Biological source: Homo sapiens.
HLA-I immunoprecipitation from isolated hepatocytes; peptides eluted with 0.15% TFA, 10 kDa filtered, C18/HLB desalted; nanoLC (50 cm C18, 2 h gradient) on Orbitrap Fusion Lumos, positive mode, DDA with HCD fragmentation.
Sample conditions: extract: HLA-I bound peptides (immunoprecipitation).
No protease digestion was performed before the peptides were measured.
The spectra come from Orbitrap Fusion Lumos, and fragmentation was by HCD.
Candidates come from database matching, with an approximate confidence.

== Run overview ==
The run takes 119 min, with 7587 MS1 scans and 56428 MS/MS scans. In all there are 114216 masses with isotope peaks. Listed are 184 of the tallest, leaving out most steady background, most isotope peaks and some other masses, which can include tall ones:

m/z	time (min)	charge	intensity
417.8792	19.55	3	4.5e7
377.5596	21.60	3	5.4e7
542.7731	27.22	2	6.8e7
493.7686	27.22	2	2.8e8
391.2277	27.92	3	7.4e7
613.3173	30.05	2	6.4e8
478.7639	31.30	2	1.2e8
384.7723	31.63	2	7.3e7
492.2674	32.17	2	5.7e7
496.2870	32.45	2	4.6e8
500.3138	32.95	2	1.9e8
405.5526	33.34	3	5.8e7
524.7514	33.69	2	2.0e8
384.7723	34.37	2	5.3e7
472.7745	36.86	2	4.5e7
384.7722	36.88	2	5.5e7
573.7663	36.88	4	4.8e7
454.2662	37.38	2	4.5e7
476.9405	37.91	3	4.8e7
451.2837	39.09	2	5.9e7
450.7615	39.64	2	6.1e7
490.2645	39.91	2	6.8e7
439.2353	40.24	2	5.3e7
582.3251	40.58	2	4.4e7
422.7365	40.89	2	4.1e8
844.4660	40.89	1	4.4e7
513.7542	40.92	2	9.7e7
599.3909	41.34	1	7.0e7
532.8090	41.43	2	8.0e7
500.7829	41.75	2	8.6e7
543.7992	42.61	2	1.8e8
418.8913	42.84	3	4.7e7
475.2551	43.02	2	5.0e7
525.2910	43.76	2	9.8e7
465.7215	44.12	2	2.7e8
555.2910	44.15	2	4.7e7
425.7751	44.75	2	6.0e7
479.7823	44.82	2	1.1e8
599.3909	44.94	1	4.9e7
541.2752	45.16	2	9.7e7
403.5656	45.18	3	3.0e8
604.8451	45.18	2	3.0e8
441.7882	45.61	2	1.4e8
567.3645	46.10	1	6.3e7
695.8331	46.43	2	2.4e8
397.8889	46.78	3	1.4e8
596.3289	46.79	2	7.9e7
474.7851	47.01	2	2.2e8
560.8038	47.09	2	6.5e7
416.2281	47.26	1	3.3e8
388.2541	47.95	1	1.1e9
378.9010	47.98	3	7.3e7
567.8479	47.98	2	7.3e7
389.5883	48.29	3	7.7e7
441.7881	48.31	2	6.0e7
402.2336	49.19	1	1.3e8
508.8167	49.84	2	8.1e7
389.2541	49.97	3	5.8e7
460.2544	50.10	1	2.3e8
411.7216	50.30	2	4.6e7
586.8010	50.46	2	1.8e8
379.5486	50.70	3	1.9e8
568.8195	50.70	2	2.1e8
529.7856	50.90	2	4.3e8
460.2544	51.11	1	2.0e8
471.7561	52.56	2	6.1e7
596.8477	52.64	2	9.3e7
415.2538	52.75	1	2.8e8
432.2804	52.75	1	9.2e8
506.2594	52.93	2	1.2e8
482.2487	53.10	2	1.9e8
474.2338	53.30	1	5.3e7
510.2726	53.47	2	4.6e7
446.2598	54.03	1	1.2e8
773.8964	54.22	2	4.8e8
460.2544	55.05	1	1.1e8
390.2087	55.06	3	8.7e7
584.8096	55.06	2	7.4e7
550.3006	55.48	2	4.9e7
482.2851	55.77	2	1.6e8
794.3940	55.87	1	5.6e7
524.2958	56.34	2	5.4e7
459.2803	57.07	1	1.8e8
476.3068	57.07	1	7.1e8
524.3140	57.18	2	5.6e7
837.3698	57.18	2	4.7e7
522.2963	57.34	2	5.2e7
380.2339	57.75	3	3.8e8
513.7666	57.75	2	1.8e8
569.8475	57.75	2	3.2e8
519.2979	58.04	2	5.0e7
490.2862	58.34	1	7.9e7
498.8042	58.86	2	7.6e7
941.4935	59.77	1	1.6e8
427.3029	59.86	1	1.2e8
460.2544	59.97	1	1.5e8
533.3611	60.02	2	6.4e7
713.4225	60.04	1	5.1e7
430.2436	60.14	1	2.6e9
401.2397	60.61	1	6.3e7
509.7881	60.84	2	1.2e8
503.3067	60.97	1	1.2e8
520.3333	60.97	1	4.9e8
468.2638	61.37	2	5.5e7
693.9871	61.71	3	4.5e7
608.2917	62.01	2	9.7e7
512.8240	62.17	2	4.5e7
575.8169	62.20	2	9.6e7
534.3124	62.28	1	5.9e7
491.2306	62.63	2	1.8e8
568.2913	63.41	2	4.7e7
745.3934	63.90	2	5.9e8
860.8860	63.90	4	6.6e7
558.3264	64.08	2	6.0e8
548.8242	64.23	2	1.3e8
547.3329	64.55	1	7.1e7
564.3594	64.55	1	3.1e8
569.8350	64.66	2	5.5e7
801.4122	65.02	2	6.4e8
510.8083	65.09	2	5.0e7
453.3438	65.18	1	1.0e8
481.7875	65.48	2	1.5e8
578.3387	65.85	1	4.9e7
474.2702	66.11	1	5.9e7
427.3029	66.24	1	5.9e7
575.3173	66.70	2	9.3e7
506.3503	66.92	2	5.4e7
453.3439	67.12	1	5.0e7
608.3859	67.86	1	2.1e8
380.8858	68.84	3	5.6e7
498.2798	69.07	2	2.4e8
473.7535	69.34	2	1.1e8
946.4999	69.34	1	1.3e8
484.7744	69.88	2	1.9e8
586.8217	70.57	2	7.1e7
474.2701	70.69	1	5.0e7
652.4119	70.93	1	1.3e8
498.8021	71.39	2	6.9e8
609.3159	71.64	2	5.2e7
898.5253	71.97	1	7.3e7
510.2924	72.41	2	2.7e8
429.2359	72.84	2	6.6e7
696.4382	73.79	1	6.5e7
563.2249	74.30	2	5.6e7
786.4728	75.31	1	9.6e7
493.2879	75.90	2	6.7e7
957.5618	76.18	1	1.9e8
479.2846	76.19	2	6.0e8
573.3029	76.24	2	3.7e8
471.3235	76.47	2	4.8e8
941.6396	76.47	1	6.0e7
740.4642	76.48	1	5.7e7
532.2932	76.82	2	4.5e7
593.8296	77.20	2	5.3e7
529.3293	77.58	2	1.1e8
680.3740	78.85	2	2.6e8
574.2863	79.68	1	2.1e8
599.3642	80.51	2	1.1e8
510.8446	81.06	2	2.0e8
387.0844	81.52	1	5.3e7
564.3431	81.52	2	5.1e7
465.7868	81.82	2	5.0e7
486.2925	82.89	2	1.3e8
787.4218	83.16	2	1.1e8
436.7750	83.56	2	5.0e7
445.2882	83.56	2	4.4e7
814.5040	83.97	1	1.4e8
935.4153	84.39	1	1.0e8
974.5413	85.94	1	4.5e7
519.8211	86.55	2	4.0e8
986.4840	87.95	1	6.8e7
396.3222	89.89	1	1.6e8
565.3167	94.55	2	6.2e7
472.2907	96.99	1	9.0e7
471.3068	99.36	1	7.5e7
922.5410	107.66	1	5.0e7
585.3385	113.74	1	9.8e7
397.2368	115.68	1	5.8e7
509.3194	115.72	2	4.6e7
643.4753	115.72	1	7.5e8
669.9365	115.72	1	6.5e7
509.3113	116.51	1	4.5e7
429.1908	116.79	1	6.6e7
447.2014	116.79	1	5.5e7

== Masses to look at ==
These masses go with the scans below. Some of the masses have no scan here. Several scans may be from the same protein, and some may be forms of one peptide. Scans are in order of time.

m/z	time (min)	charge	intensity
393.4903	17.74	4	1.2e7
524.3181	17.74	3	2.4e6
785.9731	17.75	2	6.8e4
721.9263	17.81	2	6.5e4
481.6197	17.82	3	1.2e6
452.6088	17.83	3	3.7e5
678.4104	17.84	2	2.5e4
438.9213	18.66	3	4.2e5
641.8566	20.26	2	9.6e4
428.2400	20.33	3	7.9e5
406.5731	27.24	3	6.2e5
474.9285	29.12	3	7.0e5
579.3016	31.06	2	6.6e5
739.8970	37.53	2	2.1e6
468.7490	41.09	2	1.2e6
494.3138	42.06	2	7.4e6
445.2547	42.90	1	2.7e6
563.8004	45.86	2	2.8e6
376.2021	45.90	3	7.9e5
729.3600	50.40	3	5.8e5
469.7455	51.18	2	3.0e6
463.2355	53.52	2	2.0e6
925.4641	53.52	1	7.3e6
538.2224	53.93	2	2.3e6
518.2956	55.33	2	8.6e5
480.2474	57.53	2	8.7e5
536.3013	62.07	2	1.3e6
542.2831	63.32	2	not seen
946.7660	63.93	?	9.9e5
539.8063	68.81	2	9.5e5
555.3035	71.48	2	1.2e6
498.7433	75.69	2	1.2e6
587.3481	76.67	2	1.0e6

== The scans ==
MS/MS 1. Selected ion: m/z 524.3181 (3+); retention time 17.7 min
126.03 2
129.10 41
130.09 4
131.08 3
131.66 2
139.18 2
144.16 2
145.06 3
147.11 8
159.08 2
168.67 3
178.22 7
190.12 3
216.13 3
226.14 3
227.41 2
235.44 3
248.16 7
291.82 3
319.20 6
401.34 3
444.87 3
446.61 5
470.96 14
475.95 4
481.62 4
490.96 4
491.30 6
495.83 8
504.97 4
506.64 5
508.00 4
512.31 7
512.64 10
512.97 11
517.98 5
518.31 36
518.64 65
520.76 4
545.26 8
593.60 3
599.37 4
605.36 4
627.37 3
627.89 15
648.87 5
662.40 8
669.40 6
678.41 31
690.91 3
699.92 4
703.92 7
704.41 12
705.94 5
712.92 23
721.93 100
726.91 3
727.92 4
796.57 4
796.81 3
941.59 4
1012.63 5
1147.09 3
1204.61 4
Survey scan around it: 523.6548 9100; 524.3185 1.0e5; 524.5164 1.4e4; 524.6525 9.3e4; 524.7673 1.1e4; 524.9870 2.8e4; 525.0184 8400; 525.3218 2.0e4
Peak assignments: 147.11 = y_1, 248.16 = y_2, 319.20 = y_3, 941.59 = y_8, 1012.63 = y_9, 599.37 = y_11 2+, 627.89 = y_12 2+, 678.41 = y_13 2+, 721.93 = y_14 2+, 481.62 = y_14 3+, 216.13 = b_2, 662.40 = b_13 2+, 712.92 = b_14 2+, 129.10 = y_1-H2O, 130.09 = y_1-NH3, 669.40 = y_13-H2O 2+, 703.92 = b_14-H2O 2+, 704.41 = b_14-NH3 2+, 518.31 = p-H2O 3+, 518.64 = p-NH3 3+, 131.08 = internal TG-CO, 159.08 = internal TG
Top candidate: KSTGGKAPRKQLATK (prob. 99%)
From: Histone H3.3 (H3-3A, P84243) (or a close relative)

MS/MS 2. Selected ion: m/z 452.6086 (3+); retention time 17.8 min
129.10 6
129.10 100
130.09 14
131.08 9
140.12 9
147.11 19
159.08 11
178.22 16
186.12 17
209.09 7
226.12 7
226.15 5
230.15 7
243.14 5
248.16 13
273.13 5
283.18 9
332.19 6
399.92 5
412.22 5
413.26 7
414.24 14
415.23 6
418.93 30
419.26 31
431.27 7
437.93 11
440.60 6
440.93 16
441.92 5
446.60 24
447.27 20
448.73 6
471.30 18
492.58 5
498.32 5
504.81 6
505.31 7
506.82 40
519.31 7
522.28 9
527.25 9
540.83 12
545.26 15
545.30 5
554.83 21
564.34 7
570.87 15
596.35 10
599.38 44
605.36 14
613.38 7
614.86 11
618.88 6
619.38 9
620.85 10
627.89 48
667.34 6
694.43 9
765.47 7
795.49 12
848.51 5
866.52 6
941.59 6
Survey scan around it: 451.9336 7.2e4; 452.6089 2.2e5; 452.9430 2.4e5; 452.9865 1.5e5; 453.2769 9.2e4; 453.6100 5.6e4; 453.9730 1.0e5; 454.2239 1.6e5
Against scan 1, the neutral mass is about 215.13 Da lighter. The peaks in common include scan 1's y_1, y_2, y_8, y_11 2+ and y_12 2+. Shifted by that mass, divided by the ion's charge: scan 1's b_13 2+ to 554.83 (b_11 2+ here), b_14 2+ to 605.36 (b_12 2+ here).
Peak assignments: 147.11 = y_1, 248.16 = y_2, 941.59 = y_8, 471.30 = y_8 2+, 506.82 = y_9 2+, 570.87 = y_10 2+, 599.38 = y_11 2+, 399.92 = y_11 3+, 627.89 = y_12 2+, 418.93 = y_12 3+, 159.08 = b_2, 415.23 = b_5, 519.31 = b_10 2+, 554.83 = b_11 2+, 605.36 = b_12 2+, 129.10 = y_1-H2O, 130.09 = y_1-NH3, 230.15 = y_2-H2O, 618.88 = y_12-H2O 2+, 619.38 = y_12-NH3 2+, 596.35 = b_12-H2O 2+, 131.08 = a_2, 446.60 = p-H2O 3+, 186.12 = internal GK, 243.14 = internal GGK, 694.43 = internal PRKQLA, 419.26 = y_12 3+ isotope
Top candidate: TGGKAPRKQLATK (prob. 99%)
From: Histone H3.3 (H3-3A, P84243) (or a close relative)

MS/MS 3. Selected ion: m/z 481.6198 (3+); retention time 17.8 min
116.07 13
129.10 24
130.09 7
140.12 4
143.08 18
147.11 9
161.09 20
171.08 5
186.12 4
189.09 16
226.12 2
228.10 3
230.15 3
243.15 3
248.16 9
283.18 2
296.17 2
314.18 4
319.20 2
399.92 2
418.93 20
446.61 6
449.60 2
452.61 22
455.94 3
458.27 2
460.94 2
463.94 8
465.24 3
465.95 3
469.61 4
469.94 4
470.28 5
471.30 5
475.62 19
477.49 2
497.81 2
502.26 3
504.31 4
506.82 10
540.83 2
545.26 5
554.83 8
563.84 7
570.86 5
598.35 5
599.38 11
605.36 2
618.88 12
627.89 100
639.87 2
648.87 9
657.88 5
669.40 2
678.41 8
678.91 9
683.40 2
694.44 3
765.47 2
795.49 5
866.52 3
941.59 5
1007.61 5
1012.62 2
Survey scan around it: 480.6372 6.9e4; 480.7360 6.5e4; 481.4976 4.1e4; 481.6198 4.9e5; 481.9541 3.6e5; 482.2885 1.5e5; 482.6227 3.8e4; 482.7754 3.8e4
Compared with scan 2, this peptide measures about 87.03 Da heavier. The peaks in common include that scan's y_8, y_8 2+, y_9 2+, y_10 2+, y_11 2+, y_11 3+, y_12 2+ and y_12 3+. Moved by the same mass, divided by the ion's charge: that scan's b_5 to 502.26 (b_6 here), b_11 2+ to 598.35 (b_12 2+ here), b_12 2+ to 648.87 (b_13 2+ here).
Peak assignments: 147.11 = y_1, 248.16 = y_2, 319.20 = y_3, 941.59 = y_8, 471.30 = y_8 2+, 1012.62 = y_9, 506.82 = y_9 2+, 570.86 = y_10 2+, 599.38 = y_11 2+, 399.92 = y_11 3+, 627.89 = y_12 2+, 418.93 = y_12 3+, 678.41 = y_13 2+, 452.61 = y_13 3+, 189.09 = b_2, 502.26 = b_6, 598.35 = b_12 2+, 648.87 = b_13 2+, 129.10 = y_1-H2O, 130.09 = y_1-NH3, 230.15 = y_2-H2O, 116.07 = y_2-NH3 2+, 497.81 = y_9-H2O 2+, 618.88 = y_12-H2O 2+, 669.40 = y_13-H2O 2+, 171.08 = b_2-H2O, 228.10 = b_3-H2O, 639.87 = b_13-H2O 2+, 161.09 = a_2, 475.62 = p-H2O 3+, 186.12 = internal GK, 243.15 = internal GGK, 314.18 = internal GGKA, 694.44 = internal PRKQLA, 678.91 = y_13 2+ isotope
Top candidate: STGGKAPRKQLATK (prob. 99%)
From: Histone H3.3 (H3-3A, P84243) (or a close relative)

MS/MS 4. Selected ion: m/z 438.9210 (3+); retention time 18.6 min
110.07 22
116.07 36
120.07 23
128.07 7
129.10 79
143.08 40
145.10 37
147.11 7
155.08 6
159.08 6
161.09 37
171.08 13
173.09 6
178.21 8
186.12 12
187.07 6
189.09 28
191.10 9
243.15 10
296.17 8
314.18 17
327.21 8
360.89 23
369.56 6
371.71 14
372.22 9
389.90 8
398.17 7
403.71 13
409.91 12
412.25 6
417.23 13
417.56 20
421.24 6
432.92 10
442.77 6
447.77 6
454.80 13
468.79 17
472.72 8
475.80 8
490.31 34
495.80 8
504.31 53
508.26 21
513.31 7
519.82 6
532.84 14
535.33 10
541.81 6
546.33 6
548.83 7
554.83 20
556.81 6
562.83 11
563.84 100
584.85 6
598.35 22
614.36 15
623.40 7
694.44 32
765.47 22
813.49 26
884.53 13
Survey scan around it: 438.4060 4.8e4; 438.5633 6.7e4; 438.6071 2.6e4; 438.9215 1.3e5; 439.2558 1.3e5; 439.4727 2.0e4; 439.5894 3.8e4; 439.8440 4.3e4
Compared with scan 3, the neutral mass is about 128.10 Da lighter. Recurring here: that scan's b_2 and b_12 2+. Moved by the same mass, divided by the ion's charge: that scan's y_2 to 120.07 (y_1 here), y_3 to 191.10 (y_2 here), y_8 to 813.49 (y_7 here), y_9 to 884.53 (y_8 here), y_9 2+ to 442.77 (y_8 2+ here).
Peak assignments: 120.07 = y_1, 191.10 = y_2, 813.49 = y_7, 884.53 = y_8, 442.77 = y_8 2+, 535.33 = y_10 2+, 563.84 = y_11 2+, 614.36 = y_12 2+, 409.91 = y_12 3+, 189.09 = b_2, 562.83 = b_11 2+, 598.35 = b_12 2+, 173.09 = y_2-H2O, 554.83 = y_11-H2O 2+, 171.08 = b_2-H2O, 161.09 = a_2, 432.92 = p-H2O 3+, 243.15 = internal GGK, 314.18 = internal GGKA, 623.40 = internal PRKQL, 694.44 = internal PRKQLA
Top candidate: STGGKAPRKQLAT (prob. 99%)
From: Histone H3.3 (H3-3A, P84243) (or a close relative)

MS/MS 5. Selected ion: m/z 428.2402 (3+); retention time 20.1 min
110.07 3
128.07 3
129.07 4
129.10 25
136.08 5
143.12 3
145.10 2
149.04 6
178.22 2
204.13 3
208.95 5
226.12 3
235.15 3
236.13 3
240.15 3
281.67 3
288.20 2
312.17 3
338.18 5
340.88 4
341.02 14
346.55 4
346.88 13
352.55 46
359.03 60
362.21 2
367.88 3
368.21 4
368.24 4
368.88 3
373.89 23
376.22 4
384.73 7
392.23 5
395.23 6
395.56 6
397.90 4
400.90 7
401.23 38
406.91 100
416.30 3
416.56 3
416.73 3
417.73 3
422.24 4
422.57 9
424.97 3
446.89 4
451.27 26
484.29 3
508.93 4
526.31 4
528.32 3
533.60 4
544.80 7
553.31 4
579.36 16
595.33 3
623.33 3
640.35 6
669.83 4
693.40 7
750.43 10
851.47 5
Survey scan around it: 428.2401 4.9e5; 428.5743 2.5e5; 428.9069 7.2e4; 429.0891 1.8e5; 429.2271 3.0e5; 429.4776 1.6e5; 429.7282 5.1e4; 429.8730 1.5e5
Peak assignments: 338.18 = y_2, 451.27 = y_3, 579.36 = y_4, 693.40 = y_5, 750.43 = y_6, 851.47 = y_7, 416.73 = b_7 2+, 281.67 = y_4-NH3 2+, 417.73 = y_7-NH3 2+, 240.15 = b_2-CH4SO, 368.24 = b_3-CH4SO, 526.31 = b_5-CH4SO, 640.35 = b_6-CH4SO, 406.91 = p-CH4SO 3+, 422.24 = p-H2O 3+, 422.57 = p-NH3 3+, 136.08 = immonium Y
Top candidate: RM[Oxidation]KTGNKIRY (prob. 99%)
From: Putative ribosomal protein eL39-like 5 (RPL39P5, Q59GN2) (or a close relative)

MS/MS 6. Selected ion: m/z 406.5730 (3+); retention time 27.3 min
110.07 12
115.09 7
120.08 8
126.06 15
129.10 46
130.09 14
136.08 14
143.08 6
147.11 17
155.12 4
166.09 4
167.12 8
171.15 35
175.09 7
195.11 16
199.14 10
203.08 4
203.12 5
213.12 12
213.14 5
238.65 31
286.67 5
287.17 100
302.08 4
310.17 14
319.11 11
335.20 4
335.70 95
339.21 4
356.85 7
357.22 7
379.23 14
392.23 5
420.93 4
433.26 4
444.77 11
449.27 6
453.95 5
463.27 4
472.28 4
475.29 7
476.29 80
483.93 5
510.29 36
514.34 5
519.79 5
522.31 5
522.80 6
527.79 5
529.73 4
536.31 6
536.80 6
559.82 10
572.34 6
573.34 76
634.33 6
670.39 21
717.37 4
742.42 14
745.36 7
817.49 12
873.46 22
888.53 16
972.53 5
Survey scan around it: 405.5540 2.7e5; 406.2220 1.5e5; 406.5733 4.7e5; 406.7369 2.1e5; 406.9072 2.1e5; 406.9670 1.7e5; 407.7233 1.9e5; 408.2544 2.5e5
Peak assignments: 147.11 = y_1, 817.49 = y_7, 888.53 = y_8, 444.77 = y_8 2+, 510.29 = y_9 2+, 559.82 = y_10 2+, 199.14 = b_2, 129.10 = y_1-H2O, 130.09 = y_1-NH3, 527.79 = b_10-NH3 2+, 171.15 = a_2
Top candidate: VVMAADRSLKK (prob. 99%)
From: Testis-specific Y-encoded-like protein 1 (TSPYL1, Q9H0U9)

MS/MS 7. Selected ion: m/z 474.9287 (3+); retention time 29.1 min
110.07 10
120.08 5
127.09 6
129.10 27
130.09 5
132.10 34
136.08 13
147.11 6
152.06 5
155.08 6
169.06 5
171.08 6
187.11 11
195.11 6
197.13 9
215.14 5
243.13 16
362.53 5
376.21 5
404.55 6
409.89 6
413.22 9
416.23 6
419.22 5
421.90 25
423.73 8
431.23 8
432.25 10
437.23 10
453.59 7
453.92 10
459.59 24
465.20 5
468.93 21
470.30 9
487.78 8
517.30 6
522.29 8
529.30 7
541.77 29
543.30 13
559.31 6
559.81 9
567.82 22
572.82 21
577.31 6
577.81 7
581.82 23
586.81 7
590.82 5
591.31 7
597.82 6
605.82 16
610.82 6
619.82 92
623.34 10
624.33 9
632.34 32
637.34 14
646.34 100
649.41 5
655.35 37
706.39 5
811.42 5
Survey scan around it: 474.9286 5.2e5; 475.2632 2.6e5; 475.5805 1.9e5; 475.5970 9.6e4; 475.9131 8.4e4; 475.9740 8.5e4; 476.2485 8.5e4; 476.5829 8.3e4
Peak assignments: 132.10 = y_1, 590.82 = y_9 2+, 243.13 = b_2, 423.73 = b_6 2+, 487.78 = b_7 2+, 581.82 = b_9 2+, 646.34 = b_10 2+, 559.31 = y_5-H2O, 522.29 = b_8-H2O 2+, 572.82 = b_9-H2O 2+, 637.34 = b_10-H2O 2+, 215.14 = a_2, 468.93 = p-H2O 3+, 136.08 = immonium Y
Top candidate: EIRRYQKSTEL (prob. 98%)
From: Histone H3.3 (H3-3A, P84243) (or a close relative)

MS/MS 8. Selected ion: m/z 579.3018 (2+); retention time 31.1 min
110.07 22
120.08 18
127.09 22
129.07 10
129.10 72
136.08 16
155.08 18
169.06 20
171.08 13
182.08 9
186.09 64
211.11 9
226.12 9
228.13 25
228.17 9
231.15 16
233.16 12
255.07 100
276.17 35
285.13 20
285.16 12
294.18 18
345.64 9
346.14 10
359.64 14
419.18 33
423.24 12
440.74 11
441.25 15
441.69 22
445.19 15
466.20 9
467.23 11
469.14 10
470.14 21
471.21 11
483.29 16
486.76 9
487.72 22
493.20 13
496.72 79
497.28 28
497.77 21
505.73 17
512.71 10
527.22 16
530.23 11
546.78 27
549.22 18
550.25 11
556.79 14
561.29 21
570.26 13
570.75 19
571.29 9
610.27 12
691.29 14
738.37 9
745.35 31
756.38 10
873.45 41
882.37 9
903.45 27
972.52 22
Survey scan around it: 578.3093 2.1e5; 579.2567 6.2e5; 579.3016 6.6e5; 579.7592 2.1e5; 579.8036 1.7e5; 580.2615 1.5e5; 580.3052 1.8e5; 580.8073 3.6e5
Peak assignments: 182.08 = y_1, 745.35 = y_6, 873.45 = y_7, 972.52 = y_8, 486.76 = y_8 2+, 186.09 = b_2, 285.16 = b_3, 169.06 = b_2-NH3, 120.08 = immonium F, 136.08 = immonium Y
Top candidate: GQVKFKSSNY (prob. 90%)
From: THO complex subunit 1 (THOC1, Q96FV9)

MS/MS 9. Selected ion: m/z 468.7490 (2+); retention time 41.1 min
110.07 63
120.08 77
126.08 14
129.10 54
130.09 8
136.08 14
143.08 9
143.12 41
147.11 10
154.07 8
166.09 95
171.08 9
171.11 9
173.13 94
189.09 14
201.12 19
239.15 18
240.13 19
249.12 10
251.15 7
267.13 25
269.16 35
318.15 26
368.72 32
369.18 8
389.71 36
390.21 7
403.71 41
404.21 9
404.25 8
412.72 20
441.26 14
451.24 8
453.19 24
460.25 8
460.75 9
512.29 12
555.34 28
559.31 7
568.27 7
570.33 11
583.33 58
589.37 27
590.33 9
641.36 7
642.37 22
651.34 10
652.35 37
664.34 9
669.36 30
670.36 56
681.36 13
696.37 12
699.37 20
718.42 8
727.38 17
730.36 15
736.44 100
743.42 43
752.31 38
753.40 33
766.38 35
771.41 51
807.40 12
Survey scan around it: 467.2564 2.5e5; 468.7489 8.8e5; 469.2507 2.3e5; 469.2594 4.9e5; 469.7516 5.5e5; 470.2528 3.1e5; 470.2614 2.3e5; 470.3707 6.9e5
Peak assignments: 166.09 = y_1, 267.13 = y_2, 766.38 = y_7, 171.11 = b_2, 441.26 = b_4, 512.29 = b_5, 583.33 = b_6, 670.36 = b_7, 771.41 = b_8, 249.12 = y_2-H2O, 753.40 = b_8-H2O, 143.12 = a_2, 555.34 = a_6, 642.37 = a_7, 743.42 = a_8, 120.08 = immonium F
Top candidate: GLNRAASTF (prob. 99%)
From: Solute carrier family 22 member 7 (SLC22A7, Q9Y694)

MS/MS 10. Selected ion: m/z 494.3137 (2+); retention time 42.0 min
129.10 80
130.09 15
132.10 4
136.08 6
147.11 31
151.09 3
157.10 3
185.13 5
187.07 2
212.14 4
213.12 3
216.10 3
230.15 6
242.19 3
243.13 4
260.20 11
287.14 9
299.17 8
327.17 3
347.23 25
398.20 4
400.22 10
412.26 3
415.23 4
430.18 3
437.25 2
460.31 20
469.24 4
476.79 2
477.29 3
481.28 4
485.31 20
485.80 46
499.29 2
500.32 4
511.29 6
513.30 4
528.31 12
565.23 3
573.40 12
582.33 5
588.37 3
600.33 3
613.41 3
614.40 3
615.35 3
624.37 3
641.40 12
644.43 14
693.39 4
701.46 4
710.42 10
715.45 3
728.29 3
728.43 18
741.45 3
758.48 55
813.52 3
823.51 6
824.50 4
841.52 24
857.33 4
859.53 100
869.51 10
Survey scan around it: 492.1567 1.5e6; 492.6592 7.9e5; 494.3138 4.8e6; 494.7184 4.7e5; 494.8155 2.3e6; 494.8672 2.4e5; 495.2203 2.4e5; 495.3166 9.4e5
Peak assignments: 132.10 = y_1, 260.20 = y_2, 347.23 = y_3, 460.31 = y_4, 588.37 = y_5, 859.53 = y_8, 242.19 = b_2, 528.31 = b_5, 641.40 = b_6, 728.43 = b_7, 841.52 = y_8-H2O, 511.29 = b_5-NH3, 624.37 = b_6-NH3, 710.42 = b_7-H2O, 500.32 = a_5, 613.41 = a_6, 485.31 = p-H2O 2+, 485.80 = p-NH3 2+, 185.13 = internal IA, 216.10 = internal SQ, 287.14 = internal ASQ, 400.22 = internal IASQ
Top candidate: KIASQLSKL (prob. 99%)
From: Fibrous sheath-interacting protein 2 (FSIP2, Q5CZC0)

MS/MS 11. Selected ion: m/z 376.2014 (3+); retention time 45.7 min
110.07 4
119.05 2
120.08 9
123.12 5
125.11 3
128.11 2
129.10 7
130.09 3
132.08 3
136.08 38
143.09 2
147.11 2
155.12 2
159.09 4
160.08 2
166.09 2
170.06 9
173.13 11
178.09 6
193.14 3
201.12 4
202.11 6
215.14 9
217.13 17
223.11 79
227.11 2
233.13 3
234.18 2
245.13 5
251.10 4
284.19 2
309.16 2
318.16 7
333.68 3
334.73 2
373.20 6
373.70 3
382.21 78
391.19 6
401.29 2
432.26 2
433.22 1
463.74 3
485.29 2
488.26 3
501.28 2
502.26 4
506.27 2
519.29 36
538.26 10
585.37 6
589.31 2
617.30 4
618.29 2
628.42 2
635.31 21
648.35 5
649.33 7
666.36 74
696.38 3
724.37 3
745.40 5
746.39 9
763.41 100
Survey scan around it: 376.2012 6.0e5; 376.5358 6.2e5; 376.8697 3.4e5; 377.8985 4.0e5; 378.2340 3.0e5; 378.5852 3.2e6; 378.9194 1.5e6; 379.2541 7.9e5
Peak assignments: 147.11 = y_1, 432.26 = y_3, 519.29 = y_4, 666.36 = y_5, 333.68 = y_5 2+, 763.41 = y_6, 382.21 = y_6 2+, 463.74 = y_7 2+, 201.12 = b_2, 129.10 = y_1-H2O, 130.09 = y_1-NH3, 501.28 = y_4-H2O, 502.26 = y_4-NH3, 648.35 = y_5-H2O, 649.33 = y_5-NH3, 745.40 = y_6-H2O, 746.39 = y_6-NH3, 373.20 = y_6-H2O 2+, 173.13 = a_2, 217.13 = internal PF-CO, 223.11 = internal SY-CO, 245.13 = internal PF, 251.10 = internal SY, 488.26 = internal PFSR, 617.30 = internal PFSRE, 120.08 = immonium F, 136.08 = immonium Y
Top candidate: LSYPFSREK (prob. 99%)
From: Anoctamin-1 (ANO1, Q5XXA6) (or a close relative)

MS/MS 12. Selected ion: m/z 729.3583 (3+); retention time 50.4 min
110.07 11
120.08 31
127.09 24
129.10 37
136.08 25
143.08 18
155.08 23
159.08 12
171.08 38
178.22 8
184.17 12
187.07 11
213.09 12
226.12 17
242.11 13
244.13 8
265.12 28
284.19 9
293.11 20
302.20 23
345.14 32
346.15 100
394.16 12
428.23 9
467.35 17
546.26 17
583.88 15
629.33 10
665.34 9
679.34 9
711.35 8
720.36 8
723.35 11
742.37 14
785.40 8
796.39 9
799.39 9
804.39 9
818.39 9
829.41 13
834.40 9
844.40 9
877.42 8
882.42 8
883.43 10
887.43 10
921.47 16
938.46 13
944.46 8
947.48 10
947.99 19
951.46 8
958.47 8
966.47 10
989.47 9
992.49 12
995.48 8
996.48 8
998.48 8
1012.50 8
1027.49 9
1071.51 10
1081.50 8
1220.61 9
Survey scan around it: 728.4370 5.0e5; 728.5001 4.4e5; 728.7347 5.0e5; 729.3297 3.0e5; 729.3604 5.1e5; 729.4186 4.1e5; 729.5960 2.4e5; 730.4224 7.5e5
Peak assignments: 345.14 = y_3, 742.37 = y_7, 829.41 = y_8, 966.47 = y_9, 1081.50 = y_10, 947.48 = y_17 2+, 293.11 = b_2, 394.16 = b_3, 992.49 = b_8, 1220.61 = b_10, 679.34 = b_11 2+, 921.47 = b_16 2+, 265.12 = a_2, 723.35 = p-H2O 3+, 110.07 = immonium H, 136.08 = immonium Y
Top candidate: YETIDKELIDHSPKATPDN (prob. 99%)
From: NADH dehydrogenase [ubiquinone] 1 beta subcomplex subunit 5, mitochondrial (NDUFB5, O43674)

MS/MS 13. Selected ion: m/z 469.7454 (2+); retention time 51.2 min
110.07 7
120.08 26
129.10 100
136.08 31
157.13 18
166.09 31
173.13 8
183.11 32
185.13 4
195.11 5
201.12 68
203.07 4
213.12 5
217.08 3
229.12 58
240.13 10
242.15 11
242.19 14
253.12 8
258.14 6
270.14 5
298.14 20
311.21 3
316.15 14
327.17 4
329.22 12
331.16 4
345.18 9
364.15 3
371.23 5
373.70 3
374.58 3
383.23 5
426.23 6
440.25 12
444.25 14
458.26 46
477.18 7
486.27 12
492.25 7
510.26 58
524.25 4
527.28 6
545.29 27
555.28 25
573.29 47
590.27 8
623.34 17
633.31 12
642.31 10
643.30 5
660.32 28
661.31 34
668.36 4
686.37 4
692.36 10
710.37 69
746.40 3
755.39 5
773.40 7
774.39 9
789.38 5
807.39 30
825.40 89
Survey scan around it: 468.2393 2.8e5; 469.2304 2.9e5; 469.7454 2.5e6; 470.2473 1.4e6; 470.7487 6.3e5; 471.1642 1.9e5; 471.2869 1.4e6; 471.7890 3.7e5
Peak assignments: 166.09 = y_1, 253.12 = y_2, 510.26 = y_4, 623.34 = y_5, 710.37 = y_6, 825.40 = y_7, 229.12 = b_2, 316.15 = b_3, 686.37 = b_6, 773.40 = b_7, 364.15 = y_3-H2O, 492.25 = y_4-H2O, 692.36 = y_6-H2O, 807.39 = y_7-H2O, 298.14 = b_3-H2O, 668.36 = b_6-H2O, 755.39 = b_7-H2O, 201.12 = a_2, 203.07 = internal DS, 217.08 = internal ES, 240.13 = internal KE-H2O, 242.19 = internal LK, 258.14 = internal KE, 311.21 = internal SLK-H2O, 327.17 = internal KES-H2O, 329.22 = internal SLK, 345.18 = internal KES, 371.23 = internal LKE, 444.25 = internal DSLK, 458.26 = internal SLKE, 120.08 = immonium F
Top candidate: IDSLKESF (prob. 99%)
From: Forkhead box protein J2 (FOXJ2, Q9P0K8)

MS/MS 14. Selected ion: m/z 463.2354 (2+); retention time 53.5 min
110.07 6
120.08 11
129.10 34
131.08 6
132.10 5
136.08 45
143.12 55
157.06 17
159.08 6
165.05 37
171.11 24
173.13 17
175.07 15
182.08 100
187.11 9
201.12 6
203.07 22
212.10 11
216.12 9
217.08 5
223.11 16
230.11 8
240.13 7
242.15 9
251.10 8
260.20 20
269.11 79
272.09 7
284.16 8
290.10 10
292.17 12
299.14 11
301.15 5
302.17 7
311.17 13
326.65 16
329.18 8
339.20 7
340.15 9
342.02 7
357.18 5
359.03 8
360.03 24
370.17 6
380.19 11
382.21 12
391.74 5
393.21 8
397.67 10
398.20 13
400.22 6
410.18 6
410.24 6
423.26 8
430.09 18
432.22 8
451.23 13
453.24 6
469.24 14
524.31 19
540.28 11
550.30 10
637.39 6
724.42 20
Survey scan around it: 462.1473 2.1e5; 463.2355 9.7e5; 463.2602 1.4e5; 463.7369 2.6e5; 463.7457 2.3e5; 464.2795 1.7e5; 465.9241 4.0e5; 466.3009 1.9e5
Peak assignments: 182.08 = y_1, 269.11 = y_2, 171.11 = b_2, 242.15 = b_3, 329.18 = b_4, 400.22 = b_5, 251.10 = y_2-H2O, 311.17 = b_4-H2O, 382.21 = b_5-H2O, 453.24 = b_6-H2O, 540.28 = b_7-H2O, 143.12 = a_2, 212.10 = internal ASA-H2O, 230.11 = internal ASA, 301.15 = internal ASAA, 136.08 = immonium Y
Top candidate: GLASAASVSY (prob. 99%)
From: Solute carrier family 22 member 7 (SLC22A7, Q9Y694)
Probable co-eluting peptide: SDSLTYKL (2+, m/z 463.75): 132.10 = y_1, 203.07 = b_2, 260.20 = y_2, 290.10 = b_3, 423.26 = y_3, 524.31 = y_4, 637.39 = y_5, 724.42 = y_6

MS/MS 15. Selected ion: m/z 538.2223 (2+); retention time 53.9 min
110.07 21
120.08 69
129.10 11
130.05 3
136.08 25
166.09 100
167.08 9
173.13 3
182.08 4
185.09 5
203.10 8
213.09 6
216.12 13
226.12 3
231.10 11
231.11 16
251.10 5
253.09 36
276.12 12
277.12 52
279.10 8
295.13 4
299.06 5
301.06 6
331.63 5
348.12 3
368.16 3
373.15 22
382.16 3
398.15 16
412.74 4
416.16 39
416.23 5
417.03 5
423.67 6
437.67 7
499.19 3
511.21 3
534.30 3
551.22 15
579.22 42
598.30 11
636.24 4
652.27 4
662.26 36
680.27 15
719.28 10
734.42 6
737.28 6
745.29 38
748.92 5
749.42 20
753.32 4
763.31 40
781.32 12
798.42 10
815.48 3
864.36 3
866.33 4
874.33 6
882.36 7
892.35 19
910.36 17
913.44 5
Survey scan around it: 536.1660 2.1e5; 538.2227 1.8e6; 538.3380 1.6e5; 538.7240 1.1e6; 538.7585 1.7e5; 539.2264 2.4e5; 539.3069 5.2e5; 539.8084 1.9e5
Peak assignments: 166.09 = y_1, 295.13 = y_2, 253.09 = b_2, 416.16 = b_3, 579.22 = b_4, 680.27 = b_5, 781.32 = b_6, 910.36 = b_7, 277.12 = y_2-H2O, 398.15 = b_3-H2O, 662.26 = b_5-H2O, 331.63 = b_5-H2O 2+, 763.31 = b_6-H2O, 382.16 = b_6-H2O 2+, 892.35 = b_7-H2O, 551.22 = a_4, 652.27 = a_5, 753.32 = a_6, 882.36 = a_7, 185.09 = internal TT-H2O, 203.10 = internal TT, 213.09 = internal TE-H2O, 231.10 = internal TE, 251.10 = internal DY-CO, 279.10 = internal DY, 110.07 = immonium H, 120.08 = immonium F, 136.08 = immonium Y
Top candidate: HDYYTTEF (prob. 99%)
From: ATP-dependent 6-phosphofructokinase, liver type (PFKL, P17858)

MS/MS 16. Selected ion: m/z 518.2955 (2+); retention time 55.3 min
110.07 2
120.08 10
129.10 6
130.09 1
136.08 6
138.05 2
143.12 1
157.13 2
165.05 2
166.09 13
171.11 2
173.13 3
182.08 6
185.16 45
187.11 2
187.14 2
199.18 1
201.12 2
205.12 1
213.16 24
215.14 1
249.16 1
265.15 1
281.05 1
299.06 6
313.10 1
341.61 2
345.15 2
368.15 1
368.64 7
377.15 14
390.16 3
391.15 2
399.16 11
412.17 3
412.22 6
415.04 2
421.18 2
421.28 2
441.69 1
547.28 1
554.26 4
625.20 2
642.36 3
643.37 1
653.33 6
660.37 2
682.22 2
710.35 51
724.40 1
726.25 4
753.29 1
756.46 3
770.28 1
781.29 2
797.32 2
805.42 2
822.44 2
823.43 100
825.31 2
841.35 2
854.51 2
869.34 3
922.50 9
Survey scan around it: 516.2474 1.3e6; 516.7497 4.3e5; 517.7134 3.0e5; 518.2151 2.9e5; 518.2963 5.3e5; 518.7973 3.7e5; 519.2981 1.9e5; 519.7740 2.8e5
Peak assignments: 182.08 = y_1, 554.26 = y_4, 653.33 = y_5, 710.35 = y_6, 823.43 = y_7, 412.22 = y_7 2+, 922.50 = y_8, 213.16 = b_2, 854.51 = b_8, 805.42 = y_7-H2O, 185.16 = a_2, 143.12 = internal IG-CO, 171.11 = internal IG, 136.08 = immonium Y
Top candidate: LVIGVRESY (prob. 99%)
From: Cullin-5 (CUL5, Q93034)

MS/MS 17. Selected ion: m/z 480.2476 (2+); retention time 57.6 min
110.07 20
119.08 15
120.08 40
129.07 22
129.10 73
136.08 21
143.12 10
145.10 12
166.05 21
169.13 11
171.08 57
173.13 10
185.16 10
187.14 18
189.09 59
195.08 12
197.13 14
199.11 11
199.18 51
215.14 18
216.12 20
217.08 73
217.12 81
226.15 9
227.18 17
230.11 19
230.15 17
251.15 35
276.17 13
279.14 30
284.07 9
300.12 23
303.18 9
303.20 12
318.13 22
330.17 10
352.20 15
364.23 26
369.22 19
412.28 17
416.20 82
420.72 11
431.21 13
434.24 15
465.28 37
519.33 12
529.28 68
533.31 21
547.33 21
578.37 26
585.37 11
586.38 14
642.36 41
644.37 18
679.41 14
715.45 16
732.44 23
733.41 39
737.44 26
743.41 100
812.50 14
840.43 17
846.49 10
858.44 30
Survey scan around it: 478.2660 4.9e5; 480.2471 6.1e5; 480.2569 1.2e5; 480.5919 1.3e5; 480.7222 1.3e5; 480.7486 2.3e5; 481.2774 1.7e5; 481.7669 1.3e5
Peak assignments: 166.05 = y_1, 279.14 = y_2, 416.20 = y_3, 529.28 = y_4, 642.36 = y_5, 743.41 = y_6, 858.44 = y_7, 217.08 = b_2, 318.13 = b_3, 431.21 = b_4, 215.14 = y_2-CH4SO, 352.20 = y_3-CH4SO, 465.28 = y_4-CH4SO, 578.37 = y_5-CH4SO, 679.41 = y_6-CH4SO, 840.43 = y_7-H2O, 420.72 = y_7-H2O 2+, 300.12 = b_3-H2O, 189.09 = a_2, 330.17 = internal DTL, 364.23 = internal LIH, 110.07 = immonium H
Top candidate: TDTLIHLM[Oxidation] (prob. 99%)
From: Estrogen receptor (ESR1, P03372)

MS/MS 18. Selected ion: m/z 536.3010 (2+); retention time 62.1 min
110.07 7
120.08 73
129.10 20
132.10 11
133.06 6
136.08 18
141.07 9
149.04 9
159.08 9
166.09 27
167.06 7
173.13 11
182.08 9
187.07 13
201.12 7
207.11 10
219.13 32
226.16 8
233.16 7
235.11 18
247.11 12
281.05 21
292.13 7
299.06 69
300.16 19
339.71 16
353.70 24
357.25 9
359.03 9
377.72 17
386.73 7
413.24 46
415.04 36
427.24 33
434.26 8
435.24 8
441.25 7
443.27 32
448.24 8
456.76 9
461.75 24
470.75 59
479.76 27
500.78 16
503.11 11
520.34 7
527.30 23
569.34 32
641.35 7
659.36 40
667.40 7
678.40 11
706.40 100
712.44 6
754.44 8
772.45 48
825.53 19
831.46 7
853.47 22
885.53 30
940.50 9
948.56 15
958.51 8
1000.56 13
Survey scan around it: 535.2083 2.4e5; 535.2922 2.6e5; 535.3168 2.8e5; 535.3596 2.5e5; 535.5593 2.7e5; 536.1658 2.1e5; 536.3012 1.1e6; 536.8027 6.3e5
Peak assignments: 132.10 = y_1, 219.13 = y_2, 659.36 = y_5, 772.45 = y_6, 386.73 = y_6 2+, 885.53 = y_7, 443.27 = y_7 2+, 1000.56 = y_8, 500.78 = y_8 2+, 187.07 = b_2, 300.16 = b_3, 413.24 = b_4, 569.34 = b_5, 706.40 = b_6, 353.70 = b_6 2+, 853.47 = b_7, 427.24 = b_7 2+, 940.50 = b_8, 470.75 = b_8 2+, 201.12 = y_2-H2O, 641.35 = y_5-H2O, 754.44 = y_6-H2O, 377.72 = y_6-H2O 2+, 434.26 = y_7-H2O 2+, 461.75 = b_8-H2O 2+, 159.08 = a_2, 678.40 = a_6, 527.30 = p-H2O 2+, 207.11 = internal FS-CO, 235.11 = internal FS, 520.34 = internal LIRH, 110.07 = immonium H, 120.08 = immonium F
Top candidate: ADLIRHFSI (prob. 99%)
From: Zinc finger protein 805 (ZNF805, Q5CZA5) (or a close relative)

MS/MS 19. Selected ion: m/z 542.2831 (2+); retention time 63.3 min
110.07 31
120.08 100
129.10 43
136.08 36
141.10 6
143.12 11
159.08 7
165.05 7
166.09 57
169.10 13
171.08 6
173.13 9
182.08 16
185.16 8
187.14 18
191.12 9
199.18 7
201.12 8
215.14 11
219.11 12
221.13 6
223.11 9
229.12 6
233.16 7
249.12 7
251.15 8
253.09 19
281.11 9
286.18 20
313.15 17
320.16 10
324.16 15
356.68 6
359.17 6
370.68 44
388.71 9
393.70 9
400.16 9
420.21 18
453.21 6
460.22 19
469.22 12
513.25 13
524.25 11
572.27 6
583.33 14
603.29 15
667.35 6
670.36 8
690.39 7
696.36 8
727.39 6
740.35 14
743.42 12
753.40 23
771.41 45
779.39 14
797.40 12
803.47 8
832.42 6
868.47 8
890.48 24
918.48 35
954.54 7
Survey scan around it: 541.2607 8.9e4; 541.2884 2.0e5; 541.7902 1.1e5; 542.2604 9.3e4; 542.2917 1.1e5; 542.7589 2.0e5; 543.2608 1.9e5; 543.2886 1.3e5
Compared with scan 9, the neutral mass is about 147.07 Da heavier. Recurring here: that scan's b_6, b_7, b_8 and y_1.
Peak assignments: 166.09 = y_1, 313.15 = y_2, 572.27 = y_5, 583.33 = b_6, 670.36 = b_7, 771.41 = b_8, 918.48 = b_9, 753.40 = b_8-H2O, 143.12 = a_2, 743.42 = a_8, 890.48 = a_9, 120.08 = immonium F
Top candidate: GLNRAASTFF (prob. 99%)
From: Solute carrier family 22 member 7 (SLC22A7, Q9Y694)

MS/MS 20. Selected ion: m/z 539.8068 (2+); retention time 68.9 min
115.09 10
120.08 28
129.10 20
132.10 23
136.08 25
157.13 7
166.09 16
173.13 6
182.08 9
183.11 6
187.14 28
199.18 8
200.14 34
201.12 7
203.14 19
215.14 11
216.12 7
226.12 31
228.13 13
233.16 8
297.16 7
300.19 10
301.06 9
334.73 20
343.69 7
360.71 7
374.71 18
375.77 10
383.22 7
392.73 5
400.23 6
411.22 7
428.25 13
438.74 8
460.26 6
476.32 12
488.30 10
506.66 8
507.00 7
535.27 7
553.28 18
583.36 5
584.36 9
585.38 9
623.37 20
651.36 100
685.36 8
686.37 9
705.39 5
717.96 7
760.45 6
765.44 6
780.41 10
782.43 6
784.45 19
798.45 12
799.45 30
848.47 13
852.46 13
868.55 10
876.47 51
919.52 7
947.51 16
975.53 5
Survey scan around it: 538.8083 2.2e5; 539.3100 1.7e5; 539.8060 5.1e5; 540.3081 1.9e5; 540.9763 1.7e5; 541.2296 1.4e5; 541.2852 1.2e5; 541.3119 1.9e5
Peak assignments: 132.10 = y_1, 203.14 = y_2, 428.25 = y_4, 488.30 = b_4, 651.36 = b_5, 374.71 = b_6 2+, 876.47 = b_7, 438.74 = b_7 2+, 947.51 = b_8, 411.22 = y_4-NH3, 623.37 = a_5, 848.47 = a_7, 919.52 = a_8, 297.16 = internal PQA, 120.08 = immonium F, 136.08 = immonium Y
Top candidate: LRFAYPQAL (prob. 99%)
From: Solute carrier family 22 member 7 (SLC22A7, Q9Y694)
Probable co-eluting peptide: NLFNKYPAL (2+, m/z 540.30): 228.13 = b_2, 300.19 = y_3, 705.39 = y_6, 780.41 = b_6, 852.46 = y_7

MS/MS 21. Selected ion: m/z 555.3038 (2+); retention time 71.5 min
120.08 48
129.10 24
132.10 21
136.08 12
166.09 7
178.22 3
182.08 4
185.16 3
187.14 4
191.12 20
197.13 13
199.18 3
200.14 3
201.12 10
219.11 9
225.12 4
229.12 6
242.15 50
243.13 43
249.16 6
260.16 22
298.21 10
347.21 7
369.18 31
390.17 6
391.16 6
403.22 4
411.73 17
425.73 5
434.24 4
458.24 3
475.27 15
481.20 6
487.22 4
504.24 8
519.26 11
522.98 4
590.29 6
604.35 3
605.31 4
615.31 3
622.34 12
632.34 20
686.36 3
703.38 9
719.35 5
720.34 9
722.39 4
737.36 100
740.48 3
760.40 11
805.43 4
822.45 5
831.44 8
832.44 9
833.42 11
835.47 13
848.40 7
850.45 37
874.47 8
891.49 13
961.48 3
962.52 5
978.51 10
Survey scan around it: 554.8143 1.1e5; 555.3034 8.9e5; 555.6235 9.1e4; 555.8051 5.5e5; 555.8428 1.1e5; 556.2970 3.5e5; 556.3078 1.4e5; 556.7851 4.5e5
Peak assignments: 132.10 = y_1, 260.16 = y_2, 891.49 = y_7, 962.52 = y_8, 219.11 = b_2, 347.21 = b_3, 475.27 = b_4, 622.34 = b_5, 737.36 = b_6, 369.18 = b_6 2+, 850.45 = b_7, 425.73 = b_7 2+, 978.51 = b_8, 242.15 = y_2-H2O, 243.13 = y_2-NH3, 874.47 = y_7-NH3, 458.24 = b_4-NH3, 605.31 = b_5-NH3, 719.35 = b_6-H2O, 720.34 = b_6-NH3, 832.44 = b_7-H2O, 833.42 = b_7-NH3, 961.48 = b_8-NH3, 191.12 = a_2, 822.45 = a_7, 200.14 = internal AK, 201.12 = internal DI-CO, 229.12 = internal DI, 391.16 = internal QFD, 504.24 = internal QFDI, 519.26 = internal KQFD, 120.08 = immonium F
Top candidate: FAKQFDIQL (prob. 99%)
From: Glutamate--cysteine ligase regulatory subunit (GCLM, P48507)

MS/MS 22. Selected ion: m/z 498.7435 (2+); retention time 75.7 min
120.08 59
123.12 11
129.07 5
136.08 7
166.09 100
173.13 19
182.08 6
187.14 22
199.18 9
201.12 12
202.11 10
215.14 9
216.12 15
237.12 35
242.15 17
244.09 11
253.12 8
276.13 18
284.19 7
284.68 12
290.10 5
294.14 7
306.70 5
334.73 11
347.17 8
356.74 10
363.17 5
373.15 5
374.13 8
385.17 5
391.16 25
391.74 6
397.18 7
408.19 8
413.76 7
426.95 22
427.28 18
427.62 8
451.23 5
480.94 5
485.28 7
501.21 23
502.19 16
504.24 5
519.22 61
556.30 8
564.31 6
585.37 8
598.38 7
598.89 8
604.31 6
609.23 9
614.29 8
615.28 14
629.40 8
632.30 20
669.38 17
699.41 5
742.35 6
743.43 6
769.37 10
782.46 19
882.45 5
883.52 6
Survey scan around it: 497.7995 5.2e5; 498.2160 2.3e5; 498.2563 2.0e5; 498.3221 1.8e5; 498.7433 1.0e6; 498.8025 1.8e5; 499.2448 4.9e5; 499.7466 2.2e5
Peak assignments: 166.09 = y_1, 237.12 = y_2, 244.09 = b_2, 391.16 = b_3, 519.22 = b_4, 632.30 = b_5, 347.17 = y_3-H2O, 373.15 = b_3-H2O, 374.13 = b_3-NH3, 501.21 = b_4-H2O, 502.19 = b_4-NH3, 614.29 = b_5-H2O, 615.28 = b_5-NH3, 742.35 = b_6-H2O, 363.17 = a_3, 604.31 = a_5, 242.15 = internal QI, 276.13 = internal FQ, 504.24 = internal DFQI, 120.08 = immonium F
Top candidate: QDFQIQAF (prob. 99%)
From: V-type proton ATPase subunit S1 (ATP6AP1, Q15904)

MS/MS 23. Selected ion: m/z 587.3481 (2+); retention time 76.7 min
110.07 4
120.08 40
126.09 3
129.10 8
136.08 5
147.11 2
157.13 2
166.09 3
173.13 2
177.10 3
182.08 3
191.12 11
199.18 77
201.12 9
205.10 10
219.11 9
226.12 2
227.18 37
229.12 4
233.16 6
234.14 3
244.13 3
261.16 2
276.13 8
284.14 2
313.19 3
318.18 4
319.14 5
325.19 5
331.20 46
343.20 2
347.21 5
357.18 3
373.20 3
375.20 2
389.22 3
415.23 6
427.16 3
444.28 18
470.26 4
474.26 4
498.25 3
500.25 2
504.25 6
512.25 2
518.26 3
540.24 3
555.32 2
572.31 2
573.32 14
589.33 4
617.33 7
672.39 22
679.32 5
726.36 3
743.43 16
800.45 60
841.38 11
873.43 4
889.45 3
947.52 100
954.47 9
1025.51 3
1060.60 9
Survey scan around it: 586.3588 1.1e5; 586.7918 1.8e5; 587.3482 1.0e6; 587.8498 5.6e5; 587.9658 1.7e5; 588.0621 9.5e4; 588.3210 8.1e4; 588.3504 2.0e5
Peak assignments: 147.11 = y_1, 234.14 = y_2, 331.20 = y_3, 444.28 = y_4, 573.32 = y_5, 672.39 = y_6, 743.43 = y_7, 800.45 = y_8, 947.52 = y_9, 474.26 = y_9 2+, 1060.60 = y_10, 227.18 = b_2, 129.10 = y_1-H2O, 313.19 = y_3-H2O, 555.32 = y_5-H2O, 199.18 = a_2, 177.10 = internal FG-CO, 201.12 = internal VE-CO, 205.10 = internal FG, 229.12 = internal VE, 233.16 = internal LF-CO, 261.16 = internal LF, 276.13 = internal FGA, 318.18 = internal LFG, 357.18 = internal GAVE, 375.20 = internal FGAV, 389.22 = internal LFGA, 120.08 = immonium F
Top candidate: LLFGAVELPSK (prob. 99%)
From: Solute carrier family 22 member 7 (SLC22A7, Q9Y694)

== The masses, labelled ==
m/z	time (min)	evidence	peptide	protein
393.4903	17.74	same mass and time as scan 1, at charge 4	KSTGGKAPRKQLATK	H3-3A (or a close relative)
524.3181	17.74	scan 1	KSTGGKAPRKQLATK	H3-3A (or a close relative)
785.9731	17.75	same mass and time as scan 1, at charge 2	KSTGGKAPRKQLATK	H3-3A (or a close relative)
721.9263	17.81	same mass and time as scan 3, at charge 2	STGGKAPRKQLATK	H3-3A (or a close relative)
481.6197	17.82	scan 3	STGGKAPRKQLATK	H3-3A (or a close relative)
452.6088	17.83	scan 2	TGGKAPRKQLATK	H3-3A (or a close relative)
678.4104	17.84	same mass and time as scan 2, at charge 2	TGGKAPRKQLATK	H3-3A (or a close relative)
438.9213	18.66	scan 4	STGGKAPRKQLAT	H3-3A (or a close relative)
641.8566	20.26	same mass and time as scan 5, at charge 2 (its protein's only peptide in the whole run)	RM[Oxidation]KTGNKIRY	RPL39P5 (or a close relative) (rests on one peptide)
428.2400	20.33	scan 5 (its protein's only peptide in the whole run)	RM[Oxidation]KTGNKIRY	RPL39P5 (or a close relative) (rests on one peptide)
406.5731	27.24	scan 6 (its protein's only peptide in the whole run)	VVMAADRSLKK	TSPYL1 (rests on one peptide)
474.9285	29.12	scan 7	EIRRYQKSTEL	H3-3A (or a close relative)
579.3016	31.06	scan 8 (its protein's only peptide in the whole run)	GQVKFKSSNY	THOC1 (rests on one peptide)
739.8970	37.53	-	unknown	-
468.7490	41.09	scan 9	GLNRAASTF	SLC22A7
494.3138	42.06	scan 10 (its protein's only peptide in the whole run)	KIASQLSKL	FSIP2 (rests on one peptide)
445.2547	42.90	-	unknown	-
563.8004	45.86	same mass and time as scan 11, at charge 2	LSYPFSREK	ANO1 (or a close relative)
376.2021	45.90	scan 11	LSYPFSREK	ANO1 (or a close relative)
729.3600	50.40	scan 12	YETIDKELIDHSPKATPDN	NDUFB5
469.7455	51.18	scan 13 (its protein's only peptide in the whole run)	IDSLKESF	FOXJ2 (rests on one peptide)
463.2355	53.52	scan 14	GLASAASVSY	SLC22A7
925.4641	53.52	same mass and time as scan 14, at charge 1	GLASAASVSY	SLC22A7
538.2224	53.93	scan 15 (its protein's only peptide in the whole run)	HDYYTTEF	PFKL (rests on one peptide)
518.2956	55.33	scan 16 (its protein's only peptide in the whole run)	LVIGVRESY	CUL5 (rests on one peptide)
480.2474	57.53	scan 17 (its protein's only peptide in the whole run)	TDTLIHLM[Oxidation]	ESR1 (rests on one peptide)
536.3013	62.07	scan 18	ADLIRHFSI	ZNF805 (or a close relative)
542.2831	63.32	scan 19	GLNRAASTFF	SLC22A7
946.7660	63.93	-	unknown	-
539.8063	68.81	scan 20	LRFAYPQAL	SLC22A7
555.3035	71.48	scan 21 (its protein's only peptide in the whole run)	FAKQFDIQL	GCLM (rests on one peptide)
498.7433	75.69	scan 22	QDFQIQAF	ATP6AP1
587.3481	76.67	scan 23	LLFGAVELPSK	SLC22A7

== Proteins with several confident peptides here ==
- Scans 1, 2, 3, 4 and 7: 5 peptides of Histone H3.3 (H3-3A, P84243). These scans cover residues 10-24 and 51-61 of its 136 residues. Each could also come from a close relative.
- Scans 9, 14, 19, 20 and 23: 5 peptides of Solute carrier family 22 member 7 (SLC22A7, Q9Y694). These scans cover residues 81-89, 142-151, 186-195 and 380-390 of its 548 residues.